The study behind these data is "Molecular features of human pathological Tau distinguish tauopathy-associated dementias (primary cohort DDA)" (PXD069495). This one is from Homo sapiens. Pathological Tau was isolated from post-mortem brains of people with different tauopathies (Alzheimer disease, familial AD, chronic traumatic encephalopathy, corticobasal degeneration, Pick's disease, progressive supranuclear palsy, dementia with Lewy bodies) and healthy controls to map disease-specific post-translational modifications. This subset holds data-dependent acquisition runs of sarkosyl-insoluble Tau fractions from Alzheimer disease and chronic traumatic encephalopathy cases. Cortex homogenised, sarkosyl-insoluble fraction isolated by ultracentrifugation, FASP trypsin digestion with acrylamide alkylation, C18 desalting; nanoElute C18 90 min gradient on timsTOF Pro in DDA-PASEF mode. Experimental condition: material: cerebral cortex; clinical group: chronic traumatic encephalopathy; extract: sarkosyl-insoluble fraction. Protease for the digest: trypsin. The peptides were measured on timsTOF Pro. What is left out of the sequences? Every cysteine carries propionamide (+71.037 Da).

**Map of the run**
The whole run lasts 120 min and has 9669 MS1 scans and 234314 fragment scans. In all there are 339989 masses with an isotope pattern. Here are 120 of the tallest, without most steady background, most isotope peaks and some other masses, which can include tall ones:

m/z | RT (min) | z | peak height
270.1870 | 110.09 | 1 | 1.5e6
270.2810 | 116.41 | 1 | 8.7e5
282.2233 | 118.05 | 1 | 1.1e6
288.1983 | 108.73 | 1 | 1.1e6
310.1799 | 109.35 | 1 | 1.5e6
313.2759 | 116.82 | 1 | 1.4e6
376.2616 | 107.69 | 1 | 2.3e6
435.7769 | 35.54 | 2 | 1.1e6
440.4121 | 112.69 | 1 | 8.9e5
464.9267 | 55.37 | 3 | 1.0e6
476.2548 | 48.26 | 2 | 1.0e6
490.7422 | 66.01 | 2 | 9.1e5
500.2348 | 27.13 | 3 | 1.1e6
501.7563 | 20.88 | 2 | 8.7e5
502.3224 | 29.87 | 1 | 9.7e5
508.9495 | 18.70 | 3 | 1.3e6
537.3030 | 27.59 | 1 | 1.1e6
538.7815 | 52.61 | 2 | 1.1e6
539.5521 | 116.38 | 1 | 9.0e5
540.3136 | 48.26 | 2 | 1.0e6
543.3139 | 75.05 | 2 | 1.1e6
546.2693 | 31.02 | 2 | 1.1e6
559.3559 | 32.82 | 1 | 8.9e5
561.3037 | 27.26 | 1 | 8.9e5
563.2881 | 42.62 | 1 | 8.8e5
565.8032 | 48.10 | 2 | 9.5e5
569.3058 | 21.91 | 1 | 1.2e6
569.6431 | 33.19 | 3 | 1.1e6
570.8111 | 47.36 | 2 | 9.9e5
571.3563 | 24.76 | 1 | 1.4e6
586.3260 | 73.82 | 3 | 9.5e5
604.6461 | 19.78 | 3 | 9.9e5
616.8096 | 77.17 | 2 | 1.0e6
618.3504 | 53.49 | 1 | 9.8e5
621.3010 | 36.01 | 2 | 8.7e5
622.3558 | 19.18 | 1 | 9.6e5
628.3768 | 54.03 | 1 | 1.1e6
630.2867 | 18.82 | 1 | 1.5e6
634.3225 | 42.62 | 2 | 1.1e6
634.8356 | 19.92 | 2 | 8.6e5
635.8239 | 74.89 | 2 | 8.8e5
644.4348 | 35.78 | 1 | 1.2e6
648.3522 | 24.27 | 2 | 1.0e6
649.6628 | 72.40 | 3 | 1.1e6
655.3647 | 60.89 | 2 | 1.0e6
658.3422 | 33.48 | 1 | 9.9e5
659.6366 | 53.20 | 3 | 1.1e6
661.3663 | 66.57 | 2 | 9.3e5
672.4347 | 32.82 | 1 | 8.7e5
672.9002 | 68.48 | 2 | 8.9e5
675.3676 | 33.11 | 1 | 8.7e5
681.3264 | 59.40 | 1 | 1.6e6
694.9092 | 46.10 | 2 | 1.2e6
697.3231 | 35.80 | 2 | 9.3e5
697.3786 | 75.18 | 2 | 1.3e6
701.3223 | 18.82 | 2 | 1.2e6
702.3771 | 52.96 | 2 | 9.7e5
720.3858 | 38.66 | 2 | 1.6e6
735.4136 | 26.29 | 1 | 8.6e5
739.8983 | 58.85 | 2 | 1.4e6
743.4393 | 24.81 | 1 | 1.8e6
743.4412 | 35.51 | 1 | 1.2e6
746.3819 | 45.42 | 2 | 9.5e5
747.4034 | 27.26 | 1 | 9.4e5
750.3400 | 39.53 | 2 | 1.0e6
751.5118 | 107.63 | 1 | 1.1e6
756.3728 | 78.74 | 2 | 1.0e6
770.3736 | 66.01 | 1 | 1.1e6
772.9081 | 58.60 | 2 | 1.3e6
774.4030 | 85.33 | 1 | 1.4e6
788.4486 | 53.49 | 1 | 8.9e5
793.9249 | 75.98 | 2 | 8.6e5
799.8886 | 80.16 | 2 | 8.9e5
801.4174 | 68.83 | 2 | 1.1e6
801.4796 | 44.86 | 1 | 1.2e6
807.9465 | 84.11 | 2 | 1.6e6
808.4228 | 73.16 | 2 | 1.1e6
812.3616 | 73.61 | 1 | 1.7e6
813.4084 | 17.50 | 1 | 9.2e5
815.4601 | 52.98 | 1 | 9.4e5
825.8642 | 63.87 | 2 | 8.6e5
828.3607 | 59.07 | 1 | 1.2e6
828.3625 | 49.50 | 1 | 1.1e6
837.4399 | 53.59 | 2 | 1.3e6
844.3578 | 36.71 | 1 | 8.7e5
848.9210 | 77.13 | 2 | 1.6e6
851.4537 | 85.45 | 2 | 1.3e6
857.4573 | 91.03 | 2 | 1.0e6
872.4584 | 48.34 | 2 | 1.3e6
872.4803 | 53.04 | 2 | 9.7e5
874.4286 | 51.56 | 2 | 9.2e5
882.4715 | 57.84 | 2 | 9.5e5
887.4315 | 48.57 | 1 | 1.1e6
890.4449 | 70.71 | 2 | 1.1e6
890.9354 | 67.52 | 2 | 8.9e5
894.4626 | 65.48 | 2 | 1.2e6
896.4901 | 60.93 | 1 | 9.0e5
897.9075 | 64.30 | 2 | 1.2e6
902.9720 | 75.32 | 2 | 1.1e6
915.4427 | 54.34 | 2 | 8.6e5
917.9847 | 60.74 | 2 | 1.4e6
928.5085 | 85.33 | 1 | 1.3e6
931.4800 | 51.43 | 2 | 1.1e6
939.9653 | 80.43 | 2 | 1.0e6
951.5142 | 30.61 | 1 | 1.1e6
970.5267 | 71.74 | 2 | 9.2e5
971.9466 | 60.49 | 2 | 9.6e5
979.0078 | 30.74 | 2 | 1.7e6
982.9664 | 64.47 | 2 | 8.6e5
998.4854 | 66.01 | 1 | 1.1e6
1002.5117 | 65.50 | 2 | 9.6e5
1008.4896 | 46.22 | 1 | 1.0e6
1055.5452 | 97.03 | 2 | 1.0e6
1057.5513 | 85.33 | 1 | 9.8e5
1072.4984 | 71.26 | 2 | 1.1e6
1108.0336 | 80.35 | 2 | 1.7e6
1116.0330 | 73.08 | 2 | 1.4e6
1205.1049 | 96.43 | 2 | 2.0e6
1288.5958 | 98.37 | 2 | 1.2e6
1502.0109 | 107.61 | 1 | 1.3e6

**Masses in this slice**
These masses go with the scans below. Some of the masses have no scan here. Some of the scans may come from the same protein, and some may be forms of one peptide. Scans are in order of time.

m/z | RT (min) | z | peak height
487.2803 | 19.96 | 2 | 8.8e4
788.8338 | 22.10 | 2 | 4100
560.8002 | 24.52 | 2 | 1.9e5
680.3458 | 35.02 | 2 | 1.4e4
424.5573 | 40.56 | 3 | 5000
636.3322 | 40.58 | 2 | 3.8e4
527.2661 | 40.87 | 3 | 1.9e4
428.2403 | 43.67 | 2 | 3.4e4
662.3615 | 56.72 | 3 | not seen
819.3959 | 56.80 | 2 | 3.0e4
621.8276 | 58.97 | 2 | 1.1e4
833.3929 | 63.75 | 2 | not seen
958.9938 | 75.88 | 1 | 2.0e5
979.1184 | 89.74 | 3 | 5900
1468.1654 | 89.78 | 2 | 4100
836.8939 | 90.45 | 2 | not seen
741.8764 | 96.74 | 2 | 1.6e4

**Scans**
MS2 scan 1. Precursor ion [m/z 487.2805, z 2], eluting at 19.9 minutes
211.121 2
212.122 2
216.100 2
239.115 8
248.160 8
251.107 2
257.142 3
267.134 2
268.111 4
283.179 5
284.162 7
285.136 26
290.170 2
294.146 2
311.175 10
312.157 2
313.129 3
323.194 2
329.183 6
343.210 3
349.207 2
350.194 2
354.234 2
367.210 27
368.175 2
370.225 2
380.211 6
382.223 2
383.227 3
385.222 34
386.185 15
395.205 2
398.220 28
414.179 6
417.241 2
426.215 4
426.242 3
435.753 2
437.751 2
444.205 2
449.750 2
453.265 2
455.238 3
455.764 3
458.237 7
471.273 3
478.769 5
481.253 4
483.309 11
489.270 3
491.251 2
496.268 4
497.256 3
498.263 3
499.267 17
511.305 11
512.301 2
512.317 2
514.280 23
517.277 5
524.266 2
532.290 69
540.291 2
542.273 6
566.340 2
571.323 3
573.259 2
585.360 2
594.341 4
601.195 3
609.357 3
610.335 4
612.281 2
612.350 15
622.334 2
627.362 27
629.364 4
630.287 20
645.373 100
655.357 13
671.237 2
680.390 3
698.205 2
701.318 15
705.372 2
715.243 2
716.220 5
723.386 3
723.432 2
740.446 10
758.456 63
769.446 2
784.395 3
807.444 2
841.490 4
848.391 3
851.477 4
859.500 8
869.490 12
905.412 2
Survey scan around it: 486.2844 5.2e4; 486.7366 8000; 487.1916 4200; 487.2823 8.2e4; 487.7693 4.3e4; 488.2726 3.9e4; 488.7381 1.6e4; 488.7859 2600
Possible peptides: {"NTIIFHTK": "99%"}
Assigned peaks: 211.121 [internal HT-28], 216.100 [b(2)], 239.115 [internal HT], 248.160 [y(2)], 257.142 [internal FH-28], 285.136 [internal FH], 311.175 [b(3)-18], 312.157 [b(3)-17], 323.194 [y(5)^2], 329.183 [b(3)], 367.210 [y(3)-18], 368.175 [internal FHT-18], 385.222 [y(3)], 386.185 [internal FHT], 398.220 [internal IFH], 478.769 [prec-17^2], 499.267 [internal IFHT], 511.305 [internal IIFH], 514.280 [y(4)-18], 532.290 [y(4)], 571.323 [b(5)-18], 627.362 [y(5)-18], 645.373 [y(5)], 740.446 [y(6)-18], 758.456 [y(6)], 841.490 [y(7)-18], 859.500 [y(7)]

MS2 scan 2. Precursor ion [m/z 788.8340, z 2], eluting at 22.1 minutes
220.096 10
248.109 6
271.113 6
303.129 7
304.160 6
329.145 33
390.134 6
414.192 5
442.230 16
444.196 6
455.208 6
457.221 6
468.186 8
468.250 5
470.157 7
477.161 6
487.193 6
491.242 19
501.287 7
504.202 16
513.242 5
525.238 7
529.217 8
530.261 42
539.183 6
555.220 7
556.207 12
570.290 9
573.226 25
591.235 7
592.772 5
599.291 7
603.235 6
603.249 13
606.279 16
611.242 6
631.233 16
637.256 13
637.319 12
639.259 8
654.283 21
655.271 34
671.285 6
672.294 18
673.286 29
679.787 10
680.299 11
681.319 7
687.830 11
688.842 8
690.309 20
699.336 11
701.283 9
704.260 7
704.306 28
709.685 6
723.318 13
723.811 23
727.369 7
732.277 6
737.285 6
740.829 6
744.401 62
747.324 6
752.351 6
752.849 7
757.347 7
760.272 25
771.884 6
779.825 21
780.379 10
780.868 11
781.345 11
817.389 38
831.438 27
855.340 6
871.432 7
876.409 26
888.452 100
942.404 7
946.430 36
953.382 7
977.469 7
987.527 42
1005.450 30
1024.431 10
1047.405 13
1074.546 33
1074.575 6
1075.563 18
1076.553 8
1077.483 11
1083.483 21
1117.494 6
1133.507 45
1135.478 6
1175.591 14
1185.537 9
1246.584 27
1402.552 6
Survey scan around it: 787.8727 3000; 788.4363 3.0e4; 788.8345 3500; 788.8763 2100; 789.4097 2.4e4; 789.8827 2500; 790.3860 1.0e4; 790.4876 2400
Possible peptides: {"MSCTHELCPEER": "99%"}
Assigned peaks: 304.160 [y(2)], 530.261 [y(4)], 592.772 [y(9)^2], 603.235 [a(5)], 631.233 [b(5)], 637.256 [b(10)^2], 671.285 [y(10)-17^2], 679.787 [y(10)^2], 704.306 [y(5)], 723.318 [y(11)^2], 732.277 [a(6)], 760.272 [b(6)], 779.825 [prec-18^2], 817.389 [y(6)], 855.340 [b(7)-18], 946.430 [y(7)], 1047.405 [b(8)], 1083.483 [y(8)], 1402.552 [b(11)]

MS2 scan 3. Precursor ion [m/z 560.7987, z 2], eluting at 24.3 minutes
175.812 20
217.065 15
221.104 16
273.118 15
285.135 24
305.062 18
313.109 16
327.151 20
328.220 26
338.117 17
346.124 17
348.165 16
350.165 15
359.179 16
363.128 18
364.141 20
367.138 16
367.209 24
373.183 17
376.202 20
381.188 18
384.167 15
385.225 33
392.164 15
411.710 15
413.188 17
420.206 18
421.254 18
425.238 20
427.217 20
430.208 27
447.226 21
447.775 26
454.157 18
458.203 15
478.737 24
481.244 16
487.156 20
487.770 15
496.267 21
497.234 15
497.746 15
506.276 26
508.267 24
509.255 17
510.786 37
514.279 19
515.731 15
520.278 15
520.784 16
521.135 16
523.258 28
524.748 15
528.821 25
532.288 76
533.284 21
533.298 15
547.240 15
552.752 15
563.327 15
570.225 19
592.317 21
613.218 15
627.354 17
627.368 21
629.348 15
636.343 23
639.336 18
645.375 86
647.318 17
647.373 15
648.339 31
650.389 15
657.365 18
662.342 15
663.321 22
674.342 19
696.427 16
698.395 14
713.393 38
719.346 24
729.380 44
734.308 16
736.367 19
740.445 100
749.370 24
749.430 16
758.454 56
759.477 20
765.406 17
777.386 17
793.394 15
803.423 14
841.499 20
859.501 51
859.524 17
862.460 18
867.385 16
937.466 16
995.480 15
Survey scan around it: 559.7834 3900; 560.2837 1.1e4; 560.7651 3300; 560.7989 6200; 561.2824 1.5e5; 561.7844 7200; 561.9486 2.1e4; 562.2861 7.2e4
Compared with scan 1, the neutral mass is about 147.04 Da heavier. Recurring here: scan 1's y(3), y(4), y(5), y(6) and y(7). Moved by the same mass: scan 1's b(2) to 363.128 (b(3) here).
Possible peptides: {"M(+15.99)NTIIFHTK": "99%"}
Assigned peaks: 328.220 [internal TII], 363.128 [b(3)], 367.209 [y(3)-18], 385.225 [y(3)], 421.254 [y(7)-18^2], 458.203 [b(4)-18], 478.737 [b(8)-18^2], 514.279 [y(4)-18], 532.288 [y(4)], 627.368 [y(5)-18], 645.375 [y(5)], 719.346 [b(6)-17], 736.367 [b(6)], 740.445 [y(6)-18], 758.454 [y(6)], 841.499 [y(7)-18], 859.501 [y(7)]

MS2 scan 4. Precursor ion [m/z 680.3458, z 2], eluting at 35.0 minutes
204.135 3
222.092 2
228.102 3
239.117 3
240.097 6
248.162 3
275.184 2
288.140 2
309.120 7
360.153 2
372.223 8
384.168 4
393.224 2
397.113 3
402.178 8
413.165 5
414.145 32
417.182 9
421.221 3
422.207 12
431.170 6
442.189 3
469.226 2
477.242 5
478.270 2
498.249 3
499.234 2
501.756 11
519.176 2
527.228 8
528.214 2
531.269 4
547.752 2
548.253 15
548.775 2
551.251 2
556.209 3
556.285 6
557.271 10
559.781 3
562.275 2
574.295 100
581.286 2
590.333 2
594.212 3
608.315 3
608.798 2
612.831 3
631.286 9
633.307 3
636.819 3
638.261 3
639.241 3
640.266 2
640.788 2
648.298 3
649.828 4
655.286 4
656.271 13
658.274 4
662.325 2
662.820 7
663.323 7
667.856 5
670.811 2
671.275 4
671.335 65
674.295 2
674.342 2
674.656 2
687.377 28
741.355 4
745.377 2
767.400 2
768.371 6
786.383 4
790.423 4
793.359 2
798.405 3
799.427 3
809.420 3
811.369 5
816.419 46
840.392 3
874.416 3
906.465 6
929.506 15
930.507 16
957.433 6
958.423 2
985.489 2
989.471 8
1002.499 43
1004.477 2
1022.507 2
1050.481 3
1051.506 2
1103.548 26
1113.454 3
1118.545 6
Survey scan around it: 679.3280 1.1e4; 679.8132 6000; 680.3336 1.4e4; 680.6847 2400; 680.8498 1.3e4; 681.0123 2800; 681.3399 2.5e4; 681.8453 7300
Possible peptides: {"QQCLELPSQSR": "99%"}
Assigned peaks: 239.117 [b(2)-18], 240.097 [b(2)-17], 413.165 [b(3)-18], 414.145 [b(3)-17], 417.182 [internal CLE], 431.170 [b(3)], 477.242 [y(4)], 527.228 [b(4)-17], 556.285 [y(5)-18], 557.271 [y(5)-17], 574.295 [y(5)], 655.286 [b(5)-18], 656.271 [b(5)-17], 671.335 [prec-18^2], 687.377 [y(6)], 768.371 [b(6)-18], 786.383 [b(6)], 798.405 [y(7)-18], 816.419 [y(7)], 929.506 [y(8)], 930.507 [y(8) 13C], 1103.548 [y(9)]

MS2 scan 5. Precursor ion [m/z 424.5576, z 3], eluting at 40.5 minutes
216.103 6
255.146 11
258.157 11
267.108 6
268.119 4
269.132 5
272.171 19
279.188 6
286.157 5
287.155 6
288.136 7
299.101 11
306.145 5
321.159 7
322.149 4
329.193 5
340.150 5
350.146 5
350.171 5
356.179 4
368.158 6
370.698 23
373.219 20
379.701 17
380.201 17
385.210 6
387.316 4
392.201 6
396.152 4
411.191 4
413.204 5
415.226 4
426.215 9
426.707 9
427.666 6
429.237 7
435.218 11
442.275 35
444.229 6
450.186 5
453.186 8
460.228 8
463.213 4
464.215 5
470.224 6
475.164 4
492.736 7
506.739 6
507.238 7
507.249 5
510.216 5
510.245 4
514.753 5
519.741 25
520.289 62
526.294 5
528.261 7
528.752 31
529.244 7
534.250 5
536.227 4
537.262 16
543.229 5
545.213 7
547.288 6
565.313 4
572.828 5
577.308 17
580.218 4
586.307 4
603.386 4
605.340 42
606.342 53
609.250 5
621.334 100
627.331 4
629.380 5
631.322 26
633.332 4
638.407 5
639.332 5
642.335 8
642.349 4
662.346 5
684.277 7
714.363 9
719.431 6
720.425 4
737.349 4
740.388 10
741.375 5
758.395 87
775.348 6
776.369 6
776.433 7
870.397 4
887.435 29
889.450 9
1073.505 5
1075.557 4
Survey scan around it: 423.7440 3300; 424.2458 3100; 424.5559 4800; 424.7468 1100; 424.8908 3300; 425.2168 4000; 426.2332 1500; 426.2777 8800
Possible peptides: {"VVWEHTFTPR": "99%"}
Assigned peaks: 255.146 [y(2)-17], 267.108 [internal EH], 272.171 [y(2)], 286.157 [internal VW], 350.146 [internal EHT-18], 350.171 [internal TFT], 368.158 [internal EHT], 370.698 [y(6)-18^2], 373.219 [y(3)], 379.701 [y(6)^2], 435.218 [y(7)-18^2], 453.186 [internal WEH], 520.289 [y(4)], 528.261 [y(8)-18^2], 528.752 [y(8)-17^2], 537.262 [y(8)^2], 621.334 [y(5)], 740.388 [y(6)-18], 741.375 [y(6)-17], 758.395 [y(6)], 887.435 [y(7)], 1073.505 [y(8)]

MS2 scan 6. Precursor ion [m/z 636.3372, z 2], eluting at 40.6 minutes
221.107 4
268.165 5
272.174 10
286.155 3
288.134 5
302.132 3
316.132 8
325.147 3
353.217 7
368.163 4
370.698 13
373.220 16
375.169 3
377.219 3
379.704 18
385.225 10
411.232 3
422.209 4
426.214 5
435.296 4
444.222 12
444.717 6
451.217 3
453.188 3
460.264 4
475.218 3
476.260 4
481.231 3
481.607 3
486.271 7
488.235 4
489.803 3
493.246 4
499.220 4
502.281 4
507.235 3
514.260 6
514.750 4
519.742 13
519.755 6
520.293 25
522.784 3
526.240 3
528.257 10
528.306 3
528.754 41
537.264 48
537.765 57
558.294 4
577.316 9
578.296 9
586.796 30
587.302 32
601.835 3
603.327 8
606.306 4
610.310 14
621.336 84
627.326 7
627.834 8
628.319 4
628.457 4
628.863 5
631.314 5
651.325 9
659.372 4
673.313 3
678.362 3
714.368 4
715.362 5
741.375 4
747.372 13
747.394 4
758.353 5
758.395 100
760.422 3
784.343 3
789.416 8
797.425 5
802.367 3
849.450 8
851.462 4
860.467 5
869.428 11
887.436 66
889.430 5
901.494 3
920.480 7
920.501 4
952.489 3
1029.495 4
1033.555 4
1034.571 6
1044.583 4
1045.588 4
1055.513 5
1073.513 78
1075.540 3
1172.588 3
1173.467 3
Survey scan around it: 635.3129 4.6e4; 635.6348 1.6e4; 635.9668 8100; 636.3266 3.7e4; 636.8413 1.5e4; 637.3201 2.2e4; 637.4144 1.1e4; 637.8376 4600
Same neutral mass as scan 5, in a different charge state and at about the same time. The peaks in common include that scan's y(3), y(4), y(5), y(6), y(6)^2, y(7), y(8) and y(8)^2.
Possible peptides: {"VVWEHTFTPR": "99%"}
Assigned peaks: 272.174 [y(2)], 286.155 [internal VW], 288.134 [internal WE-28], 316.132 [internal WE], 370.698 [y(6)-18^2], 373.220 [y(3)], 379.704 [y(6)^2], 385.225 [b(3)], 444.222 [y(7)^2], 453.188 [internal WEH], 486.271 [a(4)], 502.281 [y(4)-18], 514.260 [b(4)], 520.293 [y(4)], 528.257 [y(8)-18^2], 528.754 [y(8)-17^2], 537.264 [y(8)^2], 537.765 [y(8)^2 13C], 586.796 [y(9)^2], 587.302 [y(9)^2 13C], 603.327 [y(5)-18], 621.336 [y(5)], 627.326 [prec-18^2], 651.325 [b(5)], 741.375 [y(6)-17], 758.395 [y(6)], 869.428 [y(7)-18], 887.436 [y(7)], 1055.513 [y(8)-18], 1073.513 [y(8)], 1172.588 [y(9)]

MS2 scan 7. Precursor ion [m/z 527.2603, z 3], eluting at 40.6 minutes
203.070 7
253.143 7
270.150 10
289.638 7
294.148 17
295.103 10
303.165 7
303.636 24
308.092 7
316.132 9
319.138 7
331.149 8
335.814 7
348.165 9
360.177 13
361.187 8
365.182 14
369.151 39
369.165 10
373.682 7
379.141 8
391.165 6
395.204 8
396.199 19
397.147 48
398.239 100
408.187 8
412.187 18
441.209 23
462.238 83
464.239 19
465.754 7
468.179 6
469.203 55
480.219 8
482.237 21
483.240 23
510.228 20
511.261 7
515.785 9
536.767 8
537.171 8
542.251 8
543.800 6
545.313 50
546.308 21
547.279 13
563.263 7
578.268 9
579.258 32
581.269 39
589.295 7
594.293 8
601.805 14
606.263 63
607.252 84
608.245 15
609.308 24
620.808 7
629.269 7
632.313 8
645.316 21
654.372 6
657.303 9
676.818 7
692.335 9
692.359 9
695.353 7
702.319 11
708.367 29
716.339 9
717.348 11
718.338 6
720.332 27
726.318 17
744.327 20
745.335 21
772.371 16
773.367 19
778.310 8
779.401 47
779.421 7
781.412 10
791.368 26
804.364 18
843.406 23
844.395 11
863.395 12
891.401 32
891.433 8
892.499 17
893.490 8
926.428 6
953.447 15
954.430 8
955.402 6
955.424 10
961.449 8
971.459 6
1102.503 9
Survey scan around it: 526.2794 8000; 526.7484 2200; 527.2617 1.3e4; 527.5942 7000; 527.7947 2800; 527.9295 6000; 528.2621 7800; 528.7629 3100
Possible peptides: {"QVSN(+0.98)GHIAYFPAM(+15.99)K": "90%"}
Assigned peaks: 294.148 [y(2)], 303.636 [b(6)-18^2], 316.132 [internal PAM(+15.99)], 360.177 [b(7)-18^2], 365.182 [y(3)], 397.147 [internal SN(+0.98)GH], 398.239 [y(4)-64], 412.187 [b(4)-18], 462.238 [y(4)], 469.203 [b(5)-18], 547.279 [y(9)^2], 606.263 [b(6)-18], 607.252 [b(6)-17], 609.308 [y(5)], 676.818 [y(12)^2], 708.367 [y(6)-64], 717.348 [y(13)-18^2], 720.332 [b(7)-17], 772.371 [y(6)], 791.368 [b(8)-17], 843.406 [y(7)], 892.499 [y(8)-64], 953.447 [b(9)-18], 954.430 [b(9)-17], 971.459 [b(9)]

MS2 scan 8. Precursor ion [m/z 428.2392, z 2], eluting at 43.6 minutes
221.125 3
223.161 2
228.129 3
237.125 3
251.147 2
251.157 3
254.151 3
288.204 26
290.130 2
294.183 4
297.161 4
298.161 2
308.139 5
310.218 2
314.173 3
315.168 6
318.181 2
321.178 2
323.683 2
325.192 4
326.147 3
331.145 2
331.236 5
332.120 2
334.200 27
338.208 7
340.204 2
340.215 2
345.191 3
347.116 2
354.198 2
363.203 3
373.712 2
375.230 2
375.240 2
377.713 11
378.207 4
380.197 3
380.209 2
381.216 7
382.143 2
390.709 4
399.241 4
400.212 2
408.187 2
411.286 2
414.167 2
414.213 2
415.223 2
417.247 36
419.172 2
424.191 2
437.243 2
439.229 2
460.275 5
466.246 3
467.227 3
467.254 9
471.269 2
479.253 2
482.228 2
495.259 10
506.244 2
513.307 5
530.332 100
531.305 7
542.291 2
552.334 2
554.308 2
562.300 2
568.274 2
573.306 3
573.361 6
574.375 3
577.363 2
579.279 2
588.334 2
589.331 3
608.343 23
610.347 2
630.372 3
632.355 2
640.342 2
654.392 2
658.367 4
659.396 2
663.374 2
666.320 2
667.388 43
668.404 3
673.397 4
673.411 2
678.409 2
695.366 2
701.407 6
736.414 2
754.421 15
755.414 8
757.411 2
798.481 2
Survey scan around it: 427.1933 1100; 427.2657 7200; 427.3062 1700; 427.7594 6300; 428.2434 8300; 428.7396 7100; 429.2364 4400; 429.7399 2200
Possible peptides: {"TSHLEIR": "95%"}
Assigned peaks: 288.204 [y(2)], 308.139 [b(3)-18], 325.192 [y(5)-18^2], 326.147 [b(3)], 334.200 [y(5)^2], 377.713 [y(6)^2], 399.241 [y(3)-18], 417.247 [y(3)], 439.229 [b(4)], 467.227 [internal SHLE], 513.307 [y(4)-17], 530.332 [y(4)], 568.274 [b(5)], 667.388 [y(5)], 736.414 [y(6)-18], 754.421 [y(6)]

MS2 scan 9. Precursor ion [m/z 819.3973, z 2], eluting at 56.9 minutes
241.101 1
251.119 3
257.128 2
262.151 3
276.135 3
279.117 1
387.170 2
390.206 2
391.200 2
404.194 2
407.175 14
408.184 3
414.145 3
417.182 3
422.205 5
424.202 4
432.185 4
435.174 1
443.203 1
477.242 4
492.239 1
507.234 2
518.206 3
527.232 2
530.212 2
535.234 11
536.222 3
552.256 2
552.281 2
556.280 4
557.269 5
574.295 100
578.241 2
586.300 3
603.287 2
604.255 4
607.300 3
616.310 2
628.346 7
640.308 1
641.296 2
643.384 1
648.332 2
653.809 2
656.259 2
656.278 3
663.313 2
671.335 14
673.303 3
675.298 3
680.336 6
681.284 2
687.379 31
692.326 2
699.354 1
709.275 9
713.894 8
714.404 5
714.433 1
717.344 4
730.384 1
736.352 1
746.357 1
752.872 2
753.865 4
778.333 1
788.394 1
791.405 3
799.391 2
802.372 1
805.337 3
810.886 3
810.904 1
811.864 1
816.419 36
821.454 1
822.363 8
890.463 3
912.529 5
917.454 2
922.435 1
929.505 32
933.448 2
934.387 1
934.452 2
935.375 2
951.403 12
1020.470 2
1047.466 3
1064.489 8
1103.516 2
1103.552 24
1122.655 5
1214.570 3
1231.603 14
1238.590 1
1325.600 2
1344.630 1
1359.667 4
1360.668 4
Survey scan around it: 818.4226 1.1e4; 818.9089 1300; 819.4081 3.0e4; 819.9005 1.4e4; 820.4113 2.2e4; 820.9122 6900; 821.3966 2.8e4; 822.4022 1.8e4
Against scan 4, the neutral mass is about 278.10 Da heavier. The peaks in common include scan 4's y(4), y(5), y(6), y(7), y(8) and y(9). Moved by the same mass: scan 4's b(3) to 709.275 (b(5) here), b(6) to 1064.489 (b(8) here).
Possible peptides: {"MFQQCLELPSQSR": "99%"}
Assigned peaks: 251.119 [a(2)], 262.151 [y(2)], 276.135 [internal FQ], 279.117 [b(2)], 390.206 [y(3)], 404.194 [internal FQQ], 407.175 [b(3)], 417.182 [internal CLE], 477.242 [y(4)], 518.206 [b(4)-17], 535.234 [b(4)], 552.281 [y(9)^2], 556.280 [y(5)-18], 557.269 [y(5)-17], 574.295 [y(5)], 578.241 [internal FQQC], 607.300 [y(10)-18^2], 616.310 [y(10)^2], 671.335 [y(11)-18^2], 680.336 [y(11)^2], 681.284 [a(5)], 687.379 [y(6)], 709.275 [b(5)], 753.865 [y(12)^2], 799.391 [y(7)-17], 805.337 [b(6)-17], 810.886 [prec-17^2], 816.419 [y(7)], 822.363 [b(6)], 929.505 [y(8)], 934.387 [b(7)-17], 951.403 [b(7)], 1047.466 [b(8)-17], 1064.489 [b(8)], 1103.552 [y(9)], 1214.570 [y(10)-17], 1231.603 [y(10)], 1359.667 [y(11)], 1360.668 [y(11) 13C]

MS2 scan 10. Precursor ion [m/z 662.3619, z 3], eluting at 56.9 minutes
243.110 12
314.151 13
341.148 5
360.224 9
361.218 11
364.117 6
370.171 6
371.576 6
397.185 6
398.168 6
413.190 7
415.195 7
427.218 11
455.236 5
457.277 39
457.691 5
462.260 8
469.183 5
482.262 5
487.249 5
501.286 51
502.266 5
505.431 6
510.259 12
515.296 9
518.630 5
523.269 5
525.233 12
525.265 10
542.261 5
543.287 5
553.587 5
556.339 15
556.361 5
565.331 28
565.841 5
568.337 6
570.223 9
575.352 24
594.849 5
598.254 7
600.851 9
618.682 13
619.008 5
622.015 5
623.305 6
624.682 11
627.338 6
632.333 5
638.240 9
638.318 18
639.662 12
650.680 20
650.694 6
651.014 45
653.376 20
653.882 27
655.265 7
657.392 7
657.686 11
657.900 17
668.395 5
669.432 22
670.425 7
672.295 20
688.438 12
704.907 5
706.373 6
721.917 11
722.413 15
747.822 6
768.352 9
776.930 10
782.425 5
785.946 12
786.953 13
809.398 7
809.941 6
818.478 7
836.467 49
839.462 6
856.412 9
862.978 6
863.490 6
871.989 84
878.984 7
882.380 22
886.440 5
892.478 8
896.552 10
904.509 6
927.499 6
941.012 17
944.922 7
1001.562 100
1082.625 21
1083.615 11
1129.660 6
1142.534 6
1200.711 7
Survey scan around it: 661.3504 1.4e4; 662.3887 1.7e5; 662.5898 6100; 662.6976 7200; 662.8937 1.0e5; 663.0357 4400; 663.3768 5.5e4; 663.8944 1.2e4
Possible peptides: {"NQATQEIAKPSELLTSVR": "99%"}
Assigned peaks: 243.110 [b(2)], 314.151 [b(3)], 361.218 [y(3)], 397.185 [b(4)-18], 398.168 [b(4)-17], 415.195 [b(4)], 427.218 [internal PSEL], 501.286 [y(9)^2], 565.331 [y(10)^2], 575.352 [y(5)], 600.851 [y(11)^2], 655.265 [b(6)-17], 657.392 [y(12)^2], 670.425 [y(6)-18], 672.295 [b(6)], 688.438 [y(6)], 721.917 [y(13)^2], 722.413 [y(13)^2 13C], 768.352 [b(7)-17], 776.930 [y(14)-18^2], 785.946 [y(14)^2], 836.467 [y(15)^2], 856.412 [b(8)], 862.978 [y(16)-18^2], 871.989 [y(16)^2], 904.509 [y(8)], 927.499 [y(17)-17^2], 1001.562 [y(9)], 1129.660 [y(10)], 1200.711 [y(11)]

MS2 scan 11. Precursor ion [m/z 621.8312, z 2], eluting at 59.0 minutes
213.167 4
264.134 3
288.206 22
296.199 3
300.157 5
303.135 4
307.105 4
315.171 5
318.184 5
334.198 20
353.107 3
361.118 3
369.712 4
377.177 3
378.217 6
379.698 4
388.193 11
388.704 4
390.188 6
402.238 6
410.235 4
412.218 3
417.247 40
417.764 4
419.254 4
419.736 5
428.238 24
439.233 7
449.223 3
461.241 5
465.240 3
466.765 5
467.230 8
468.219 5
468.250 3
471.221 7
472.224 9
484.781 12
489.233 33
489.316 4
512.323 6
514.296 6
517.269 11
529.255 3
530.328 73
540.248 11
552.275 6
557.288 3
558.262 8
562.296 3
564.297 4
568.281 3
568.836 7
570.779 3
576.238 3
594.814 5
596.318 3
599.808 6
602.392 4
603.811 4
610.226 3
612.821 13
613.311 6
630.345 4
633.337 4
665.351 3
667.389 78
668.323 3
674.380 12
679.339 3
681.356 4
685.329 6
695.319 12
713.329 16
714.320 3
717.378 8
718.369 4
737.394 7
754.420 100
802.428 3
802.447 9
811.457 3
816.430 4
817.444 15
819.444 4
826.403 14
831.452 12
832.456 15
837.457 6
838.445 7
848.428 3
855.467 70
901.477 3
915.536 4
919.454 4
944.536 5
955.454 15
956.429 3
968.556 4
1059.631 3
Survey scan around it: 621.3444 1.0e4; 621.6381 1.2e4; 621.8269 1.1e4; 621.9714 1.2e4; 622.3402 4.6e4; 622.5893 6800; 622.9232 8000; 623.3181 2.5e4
Compared with scan 8, this peptide measures about 387.18 Da heavier. Shared peaks include that scan's y(2), y(3), y(4), y(5), y(5)^2 and y(6). Moved by the same mass: scan 8's b(3) to 713.329 (b(6) here), b(4) to 826.403 (b(7) here), b(5) to 955.454 (b(8) here).
Possible peptides: {"(-18.01)-EYLTSHLEIR": "75%", "another sequence or form": "25%"}
Assigned peaks: 288.206 [y(2)], 334.198 [y(5)^2], 388.193 [b(3)], 417.247 [y(3)], 428.238 [y(7)^2], 439.233 [internal LTSH], 461.241 [a(4)], 471.221 [b(4)-18], 484.781 [y(8)^2], 489.233 [b(4)], 512.323 [y(4)-18], 530.328 [y(4)], 558.262 [b(5)-18], 612.821 [prec-18^2], 613.311 [prec-17^2], 667.389 [y(5)], 685.329 [a(6)], 695.319 [b(6)-18], 713.329 [b(6)], 737.394 [y(6)-17], 754.420 [y(6)], 826.403 [b(7)], 837.457 [y(7)-18], 838.445 [y(7)-17], 855.467 [y(7)], 955.454 [b(8)], 968.556 [y(8)]

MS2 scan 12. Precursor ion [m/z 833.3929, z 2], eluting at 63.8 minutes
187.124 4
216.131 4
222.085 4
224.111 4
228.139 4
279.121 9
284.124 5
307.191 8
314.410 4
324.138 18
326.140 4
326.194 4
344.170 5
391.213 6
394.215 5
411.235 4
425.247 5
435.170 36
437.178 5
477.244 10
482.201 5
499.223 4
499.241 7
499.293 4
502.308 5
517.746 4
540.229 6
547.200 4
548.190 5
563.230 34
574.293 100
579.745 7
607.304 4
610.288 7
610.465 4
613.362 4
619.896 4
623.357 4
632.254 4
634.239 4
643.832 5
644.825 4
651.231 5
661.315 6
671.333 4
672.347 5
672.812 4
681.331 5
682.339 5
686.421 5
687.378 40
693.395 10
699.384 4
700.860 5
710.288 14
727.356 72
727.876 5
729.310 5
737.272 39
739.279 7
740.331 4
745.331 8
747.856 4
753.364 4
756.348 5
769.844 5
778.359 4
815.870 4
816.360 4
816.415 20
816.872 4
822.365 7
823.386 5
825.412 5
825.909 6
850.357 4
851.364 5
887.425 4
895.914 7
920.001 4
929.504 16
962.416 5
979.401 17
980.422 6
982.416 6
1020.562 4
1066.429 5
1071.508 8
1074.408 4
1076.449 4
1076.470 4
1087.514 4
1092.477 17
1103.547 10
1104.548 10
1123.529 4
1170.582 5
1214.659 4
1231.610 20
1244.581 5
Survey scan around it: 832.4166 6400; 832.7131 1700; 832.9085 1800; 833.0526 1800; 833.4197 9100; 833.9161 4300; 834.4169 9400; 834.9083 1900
Compared with scan 9, the neutral mass is about 27.99 Da heavier. The peaks in common include that scan's y(4), y(5), y(6), y(7), y(8), y(9) and y(10). Moved by the same mass: that scan's b(3) to 435.170, b(4) to 563.230, b(5) to 737.272, b(6) to 850.357, b(7) to 979.401.
Possible peptides: {"(+27.99)-MFQQCLELPSQSR": "90%"}
Assigned peaks: 435.170 [b(3)], 477.244 [y(4)], 563.230 [b(4)], 574.293 [y(5)], 607.304 [y(10)-18^2], 671.333 [y(11)-18^2], 687.378 [y(6)], 737.272 [b(5)], 816.415 [y(7)], 822.365 [a(6)], 850.357 [b(6)], 929.504 [y(8)], 979.401 [b(7)], 1092.477 [b(8)], 1103.547 [y(9)], 1104.548 [y(9) 13C], 1231.610 [y(10)]

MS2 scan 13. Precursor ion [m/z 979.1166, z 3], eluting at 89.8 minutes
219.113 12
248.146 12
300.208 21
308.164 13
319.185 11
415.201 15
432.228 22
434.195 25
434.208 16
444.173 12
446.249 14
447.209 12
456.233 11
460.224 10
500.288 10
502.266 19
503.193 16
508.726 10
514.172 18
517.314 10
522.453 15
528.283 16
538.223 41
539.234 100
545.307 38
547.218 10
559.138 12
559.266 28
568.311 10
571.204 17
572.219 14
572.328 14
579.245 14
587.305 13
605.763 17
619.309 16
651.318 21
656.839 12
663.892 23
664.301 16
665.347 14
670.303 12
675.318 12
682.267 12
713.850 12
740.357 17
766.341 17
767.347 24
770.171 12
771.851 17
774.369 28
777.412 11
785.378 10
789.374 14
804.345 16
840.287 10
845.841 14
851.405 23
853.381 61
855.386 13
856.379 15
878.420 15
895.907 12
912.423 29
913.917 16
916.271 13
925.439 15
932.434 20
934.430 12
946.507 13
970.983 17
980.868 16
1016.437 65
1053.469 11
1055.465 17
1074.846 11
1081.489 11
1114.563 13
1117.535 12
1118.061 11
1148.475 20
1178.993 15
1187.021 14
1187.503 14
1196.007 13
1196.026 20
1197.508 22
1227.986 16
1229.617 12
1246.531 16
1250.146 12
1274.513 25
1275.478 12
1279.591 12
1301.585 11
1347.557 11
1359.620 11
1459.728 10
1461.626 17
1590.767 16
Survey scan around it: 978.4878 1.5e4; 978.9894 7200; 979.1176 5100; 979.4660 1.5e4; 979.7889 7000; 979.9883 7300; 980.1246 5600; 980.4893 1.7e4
Possible peptides: {"AFVNLPTENELTFNAEEYSDISEM(+15.99)R": "90%"}
Assigned peaks: 219.113 [b(2)], 415.201 [b(4)-17], 432.228 [b(4)], 444.173 [internal NAEE], 508.726 [y(8)^2], 517.314 [a(5)], 528.283 [b(5)-17], 538.223 [y(4)], 545.307 [b(5)], 651.318 [y(5)], 766.341 [y(6)], 789.374 [y(7)-64], 845.841 [y(14)-17^2], 853.381 [y(7)], 1016.437 [y(8)], 1187.021 [y(20)-18^2], 1187.503 [y(20)-17^2], 1196.026 [y(20)^2], 1274.513 [y(10)], 1459.728 [b(13)-17], 1590.767 [b(14)]

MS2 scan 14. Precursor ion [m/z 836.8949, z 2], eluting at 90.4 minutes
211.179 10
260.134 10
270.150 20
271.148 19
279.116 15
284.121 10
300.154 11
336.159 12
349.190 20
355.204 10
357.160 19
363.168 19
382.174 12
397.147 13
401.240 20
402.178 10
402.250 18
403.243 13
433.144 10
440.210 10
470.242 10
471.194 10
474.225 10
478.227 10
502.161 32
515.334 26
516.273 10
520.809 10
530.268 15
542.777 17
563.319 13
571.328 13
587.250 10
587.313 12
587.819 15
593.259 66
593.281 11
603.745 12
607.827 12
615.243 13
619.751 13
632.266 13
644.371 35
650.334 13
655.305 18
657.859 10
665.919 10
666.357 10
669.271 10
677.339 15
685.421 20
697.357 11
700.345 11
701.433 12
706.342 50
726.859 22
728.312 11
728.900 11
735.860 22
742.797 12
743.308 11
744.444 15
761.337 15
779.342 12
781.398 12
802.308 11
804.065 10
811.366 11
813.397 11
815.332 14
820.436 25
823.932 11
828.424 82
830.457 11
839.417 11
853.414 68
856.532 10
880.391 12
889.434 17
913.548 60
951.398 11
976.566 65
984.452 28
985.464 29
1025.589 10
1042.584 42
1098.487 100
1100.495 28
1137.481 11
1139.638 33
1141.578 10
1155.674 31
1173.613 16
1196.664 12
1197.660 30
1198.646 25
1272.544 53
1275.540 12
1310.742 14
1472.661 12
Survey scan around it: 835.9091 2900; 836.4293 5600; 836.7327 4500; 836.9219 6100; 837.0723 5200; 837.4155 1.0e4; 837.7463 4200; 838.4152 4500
Possible peptides: {"SLSLCNMFLDEMAK": "99%"}
Assigned peaks: 270.150 [b(3)-18], 349.190 [y(3)], 401.240 [b(4)], 402.178 [internal LCN], 478.227 [y(4)], 593.259 [y(5)], 706.342 [y(6)], 728.312 [y(12)-17^2], 853.414 [y(7)], 984.452 [y(8)], 985.464 [y(8) 13C], 1098.487 [y(9)], 1272.544 [y(10)], 1472.661 [y(12)]
Further peaks fit a co-eluting peptide: QTCDIEGLVELLNR, charge 2, m/z 837.43; its peaks: 644.371 [y(5)], 913.548 [y(8)], 1042.584 [y(9)], 1155.674 [y(10)]

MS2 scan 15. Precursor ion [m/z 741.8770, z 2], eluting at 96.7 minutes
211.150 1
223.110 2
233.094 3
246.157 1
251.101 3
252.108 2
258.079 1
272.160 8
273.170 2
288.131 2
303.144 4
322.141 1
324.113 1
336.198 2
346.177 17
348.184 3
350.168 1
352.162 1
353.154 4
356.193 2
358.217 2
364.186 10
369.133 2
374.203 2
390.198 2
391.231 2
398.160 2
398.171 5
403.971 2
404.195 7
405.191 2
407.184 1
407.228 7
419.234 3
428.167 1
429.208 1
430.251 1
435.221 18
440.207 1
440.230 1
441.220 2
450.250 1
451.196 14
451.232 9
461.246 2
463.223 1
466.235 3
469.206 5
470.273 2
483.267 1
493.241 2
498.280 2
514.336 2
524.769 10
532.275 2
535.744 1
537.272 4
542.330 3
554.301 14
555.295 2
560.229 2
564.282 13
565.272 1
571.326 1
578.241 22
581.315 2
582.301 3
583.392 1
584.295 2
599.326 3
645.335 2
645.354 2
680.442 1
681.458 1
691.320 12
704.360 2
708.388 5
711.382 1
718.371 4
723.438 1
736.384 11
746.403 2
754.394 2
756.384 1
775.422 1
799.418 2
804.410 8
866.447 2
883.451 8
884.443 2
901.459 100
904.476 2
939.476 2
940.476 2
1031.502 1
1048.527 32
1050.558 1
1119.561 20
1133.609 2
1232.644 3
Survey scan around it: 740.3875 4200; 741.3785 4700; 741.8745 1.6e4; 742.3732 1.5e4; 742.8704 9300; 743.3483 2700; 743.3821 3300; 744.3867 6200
Possible peptides: {"YSIAFPLLCTHF": "99%"}
Assigned peaks: 223.110 [a(2)], 233.094 [b(2)-18], 251.101 [b(2)], 272.160 [internal SIA], 303.144 [y(2)], 336.198 [a(3)], 346.177 [b(3)-18], 364.186 [b(3)], 404.195 [y(3)], 407.228 [a(4)], 435.221 [b(4)], 451.232 [y(7)^2], 524.769 [y(8)^2], 560.229 [y(4)-18], 564.282 [b(5)-18], 578.241 [y(4)], 582.301 [b(5)], 599.326 [internal PLLCT], 691.320 [y(5)], 736.384 [internal PLLCTH], 804.410 [y(6)], 883.451 [y(7)-18], 901.459 [y(7)], 1048.527 [y(8)], 1119.561 [y(9)], 1232.644 [y(10)]

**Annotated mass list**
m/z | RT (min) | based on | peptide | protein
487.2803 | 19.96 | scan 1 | NTIIFHTK | NCKAP1
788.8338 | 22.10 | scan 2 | MSCTHELCPEER | NCKAP1
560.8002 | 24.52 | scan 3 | M(+15.99)NTIIFHTK | NCKAP1
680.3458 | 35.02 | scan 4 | QQCLELPSQSR | NCKAP1
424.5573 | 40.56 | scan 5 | VVWEHTFTPR | NCKAP1
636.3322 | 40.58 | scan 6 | VVWEHTFTPR | NCKAP1
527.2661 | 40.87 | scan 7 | QVSN(+0.98)GHIAYFPAM(+15.99)K | NCKAP1
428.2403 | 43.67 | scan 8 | TSHLEIR | NCKAP1
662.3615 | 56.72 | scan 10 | NQATQEIAKPSELLTSVR | NCKAP1
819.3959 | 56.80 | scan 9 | MFQQCLELPSQSR | NCKAP1
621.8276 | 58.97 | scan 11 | (-18.01)-EYLTSHLEIR (uncertain) | NCKAP1, if the peptide is right
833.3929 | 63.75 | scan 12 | (+27.99)-MFQQCLELPSQSR | NCKAP1
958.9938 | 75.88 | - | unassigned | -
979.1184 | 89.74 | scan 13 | AFVNLPTENELTFNAEEYSDISEM(+15.99)R | NCKAP1
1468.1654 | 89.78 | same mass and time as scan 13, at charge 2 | AFVNLPTENELTFNAEEYSDISEM(+15.99)R | NCKAP1
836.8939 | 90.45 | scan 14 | SLSLCNMFLDEMAK | NCKAP1
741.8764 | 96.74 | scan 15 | YSIAFPLLCTHF | NCKAP1

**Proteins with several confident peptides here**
- Scans 1, 2, 3, 4, 5, 6, 7, 8, 9, 10, 12, 13, 14 and 15: 12 peptides of Nck-associated protein 1 (NCKAP1, Q9Y2A7). These scans cover residues 516-524, 552-588, 595-608, 696-705, 709-715, 727-744 and 799-837 of its 1128 residues. Scan 11 may belong here too.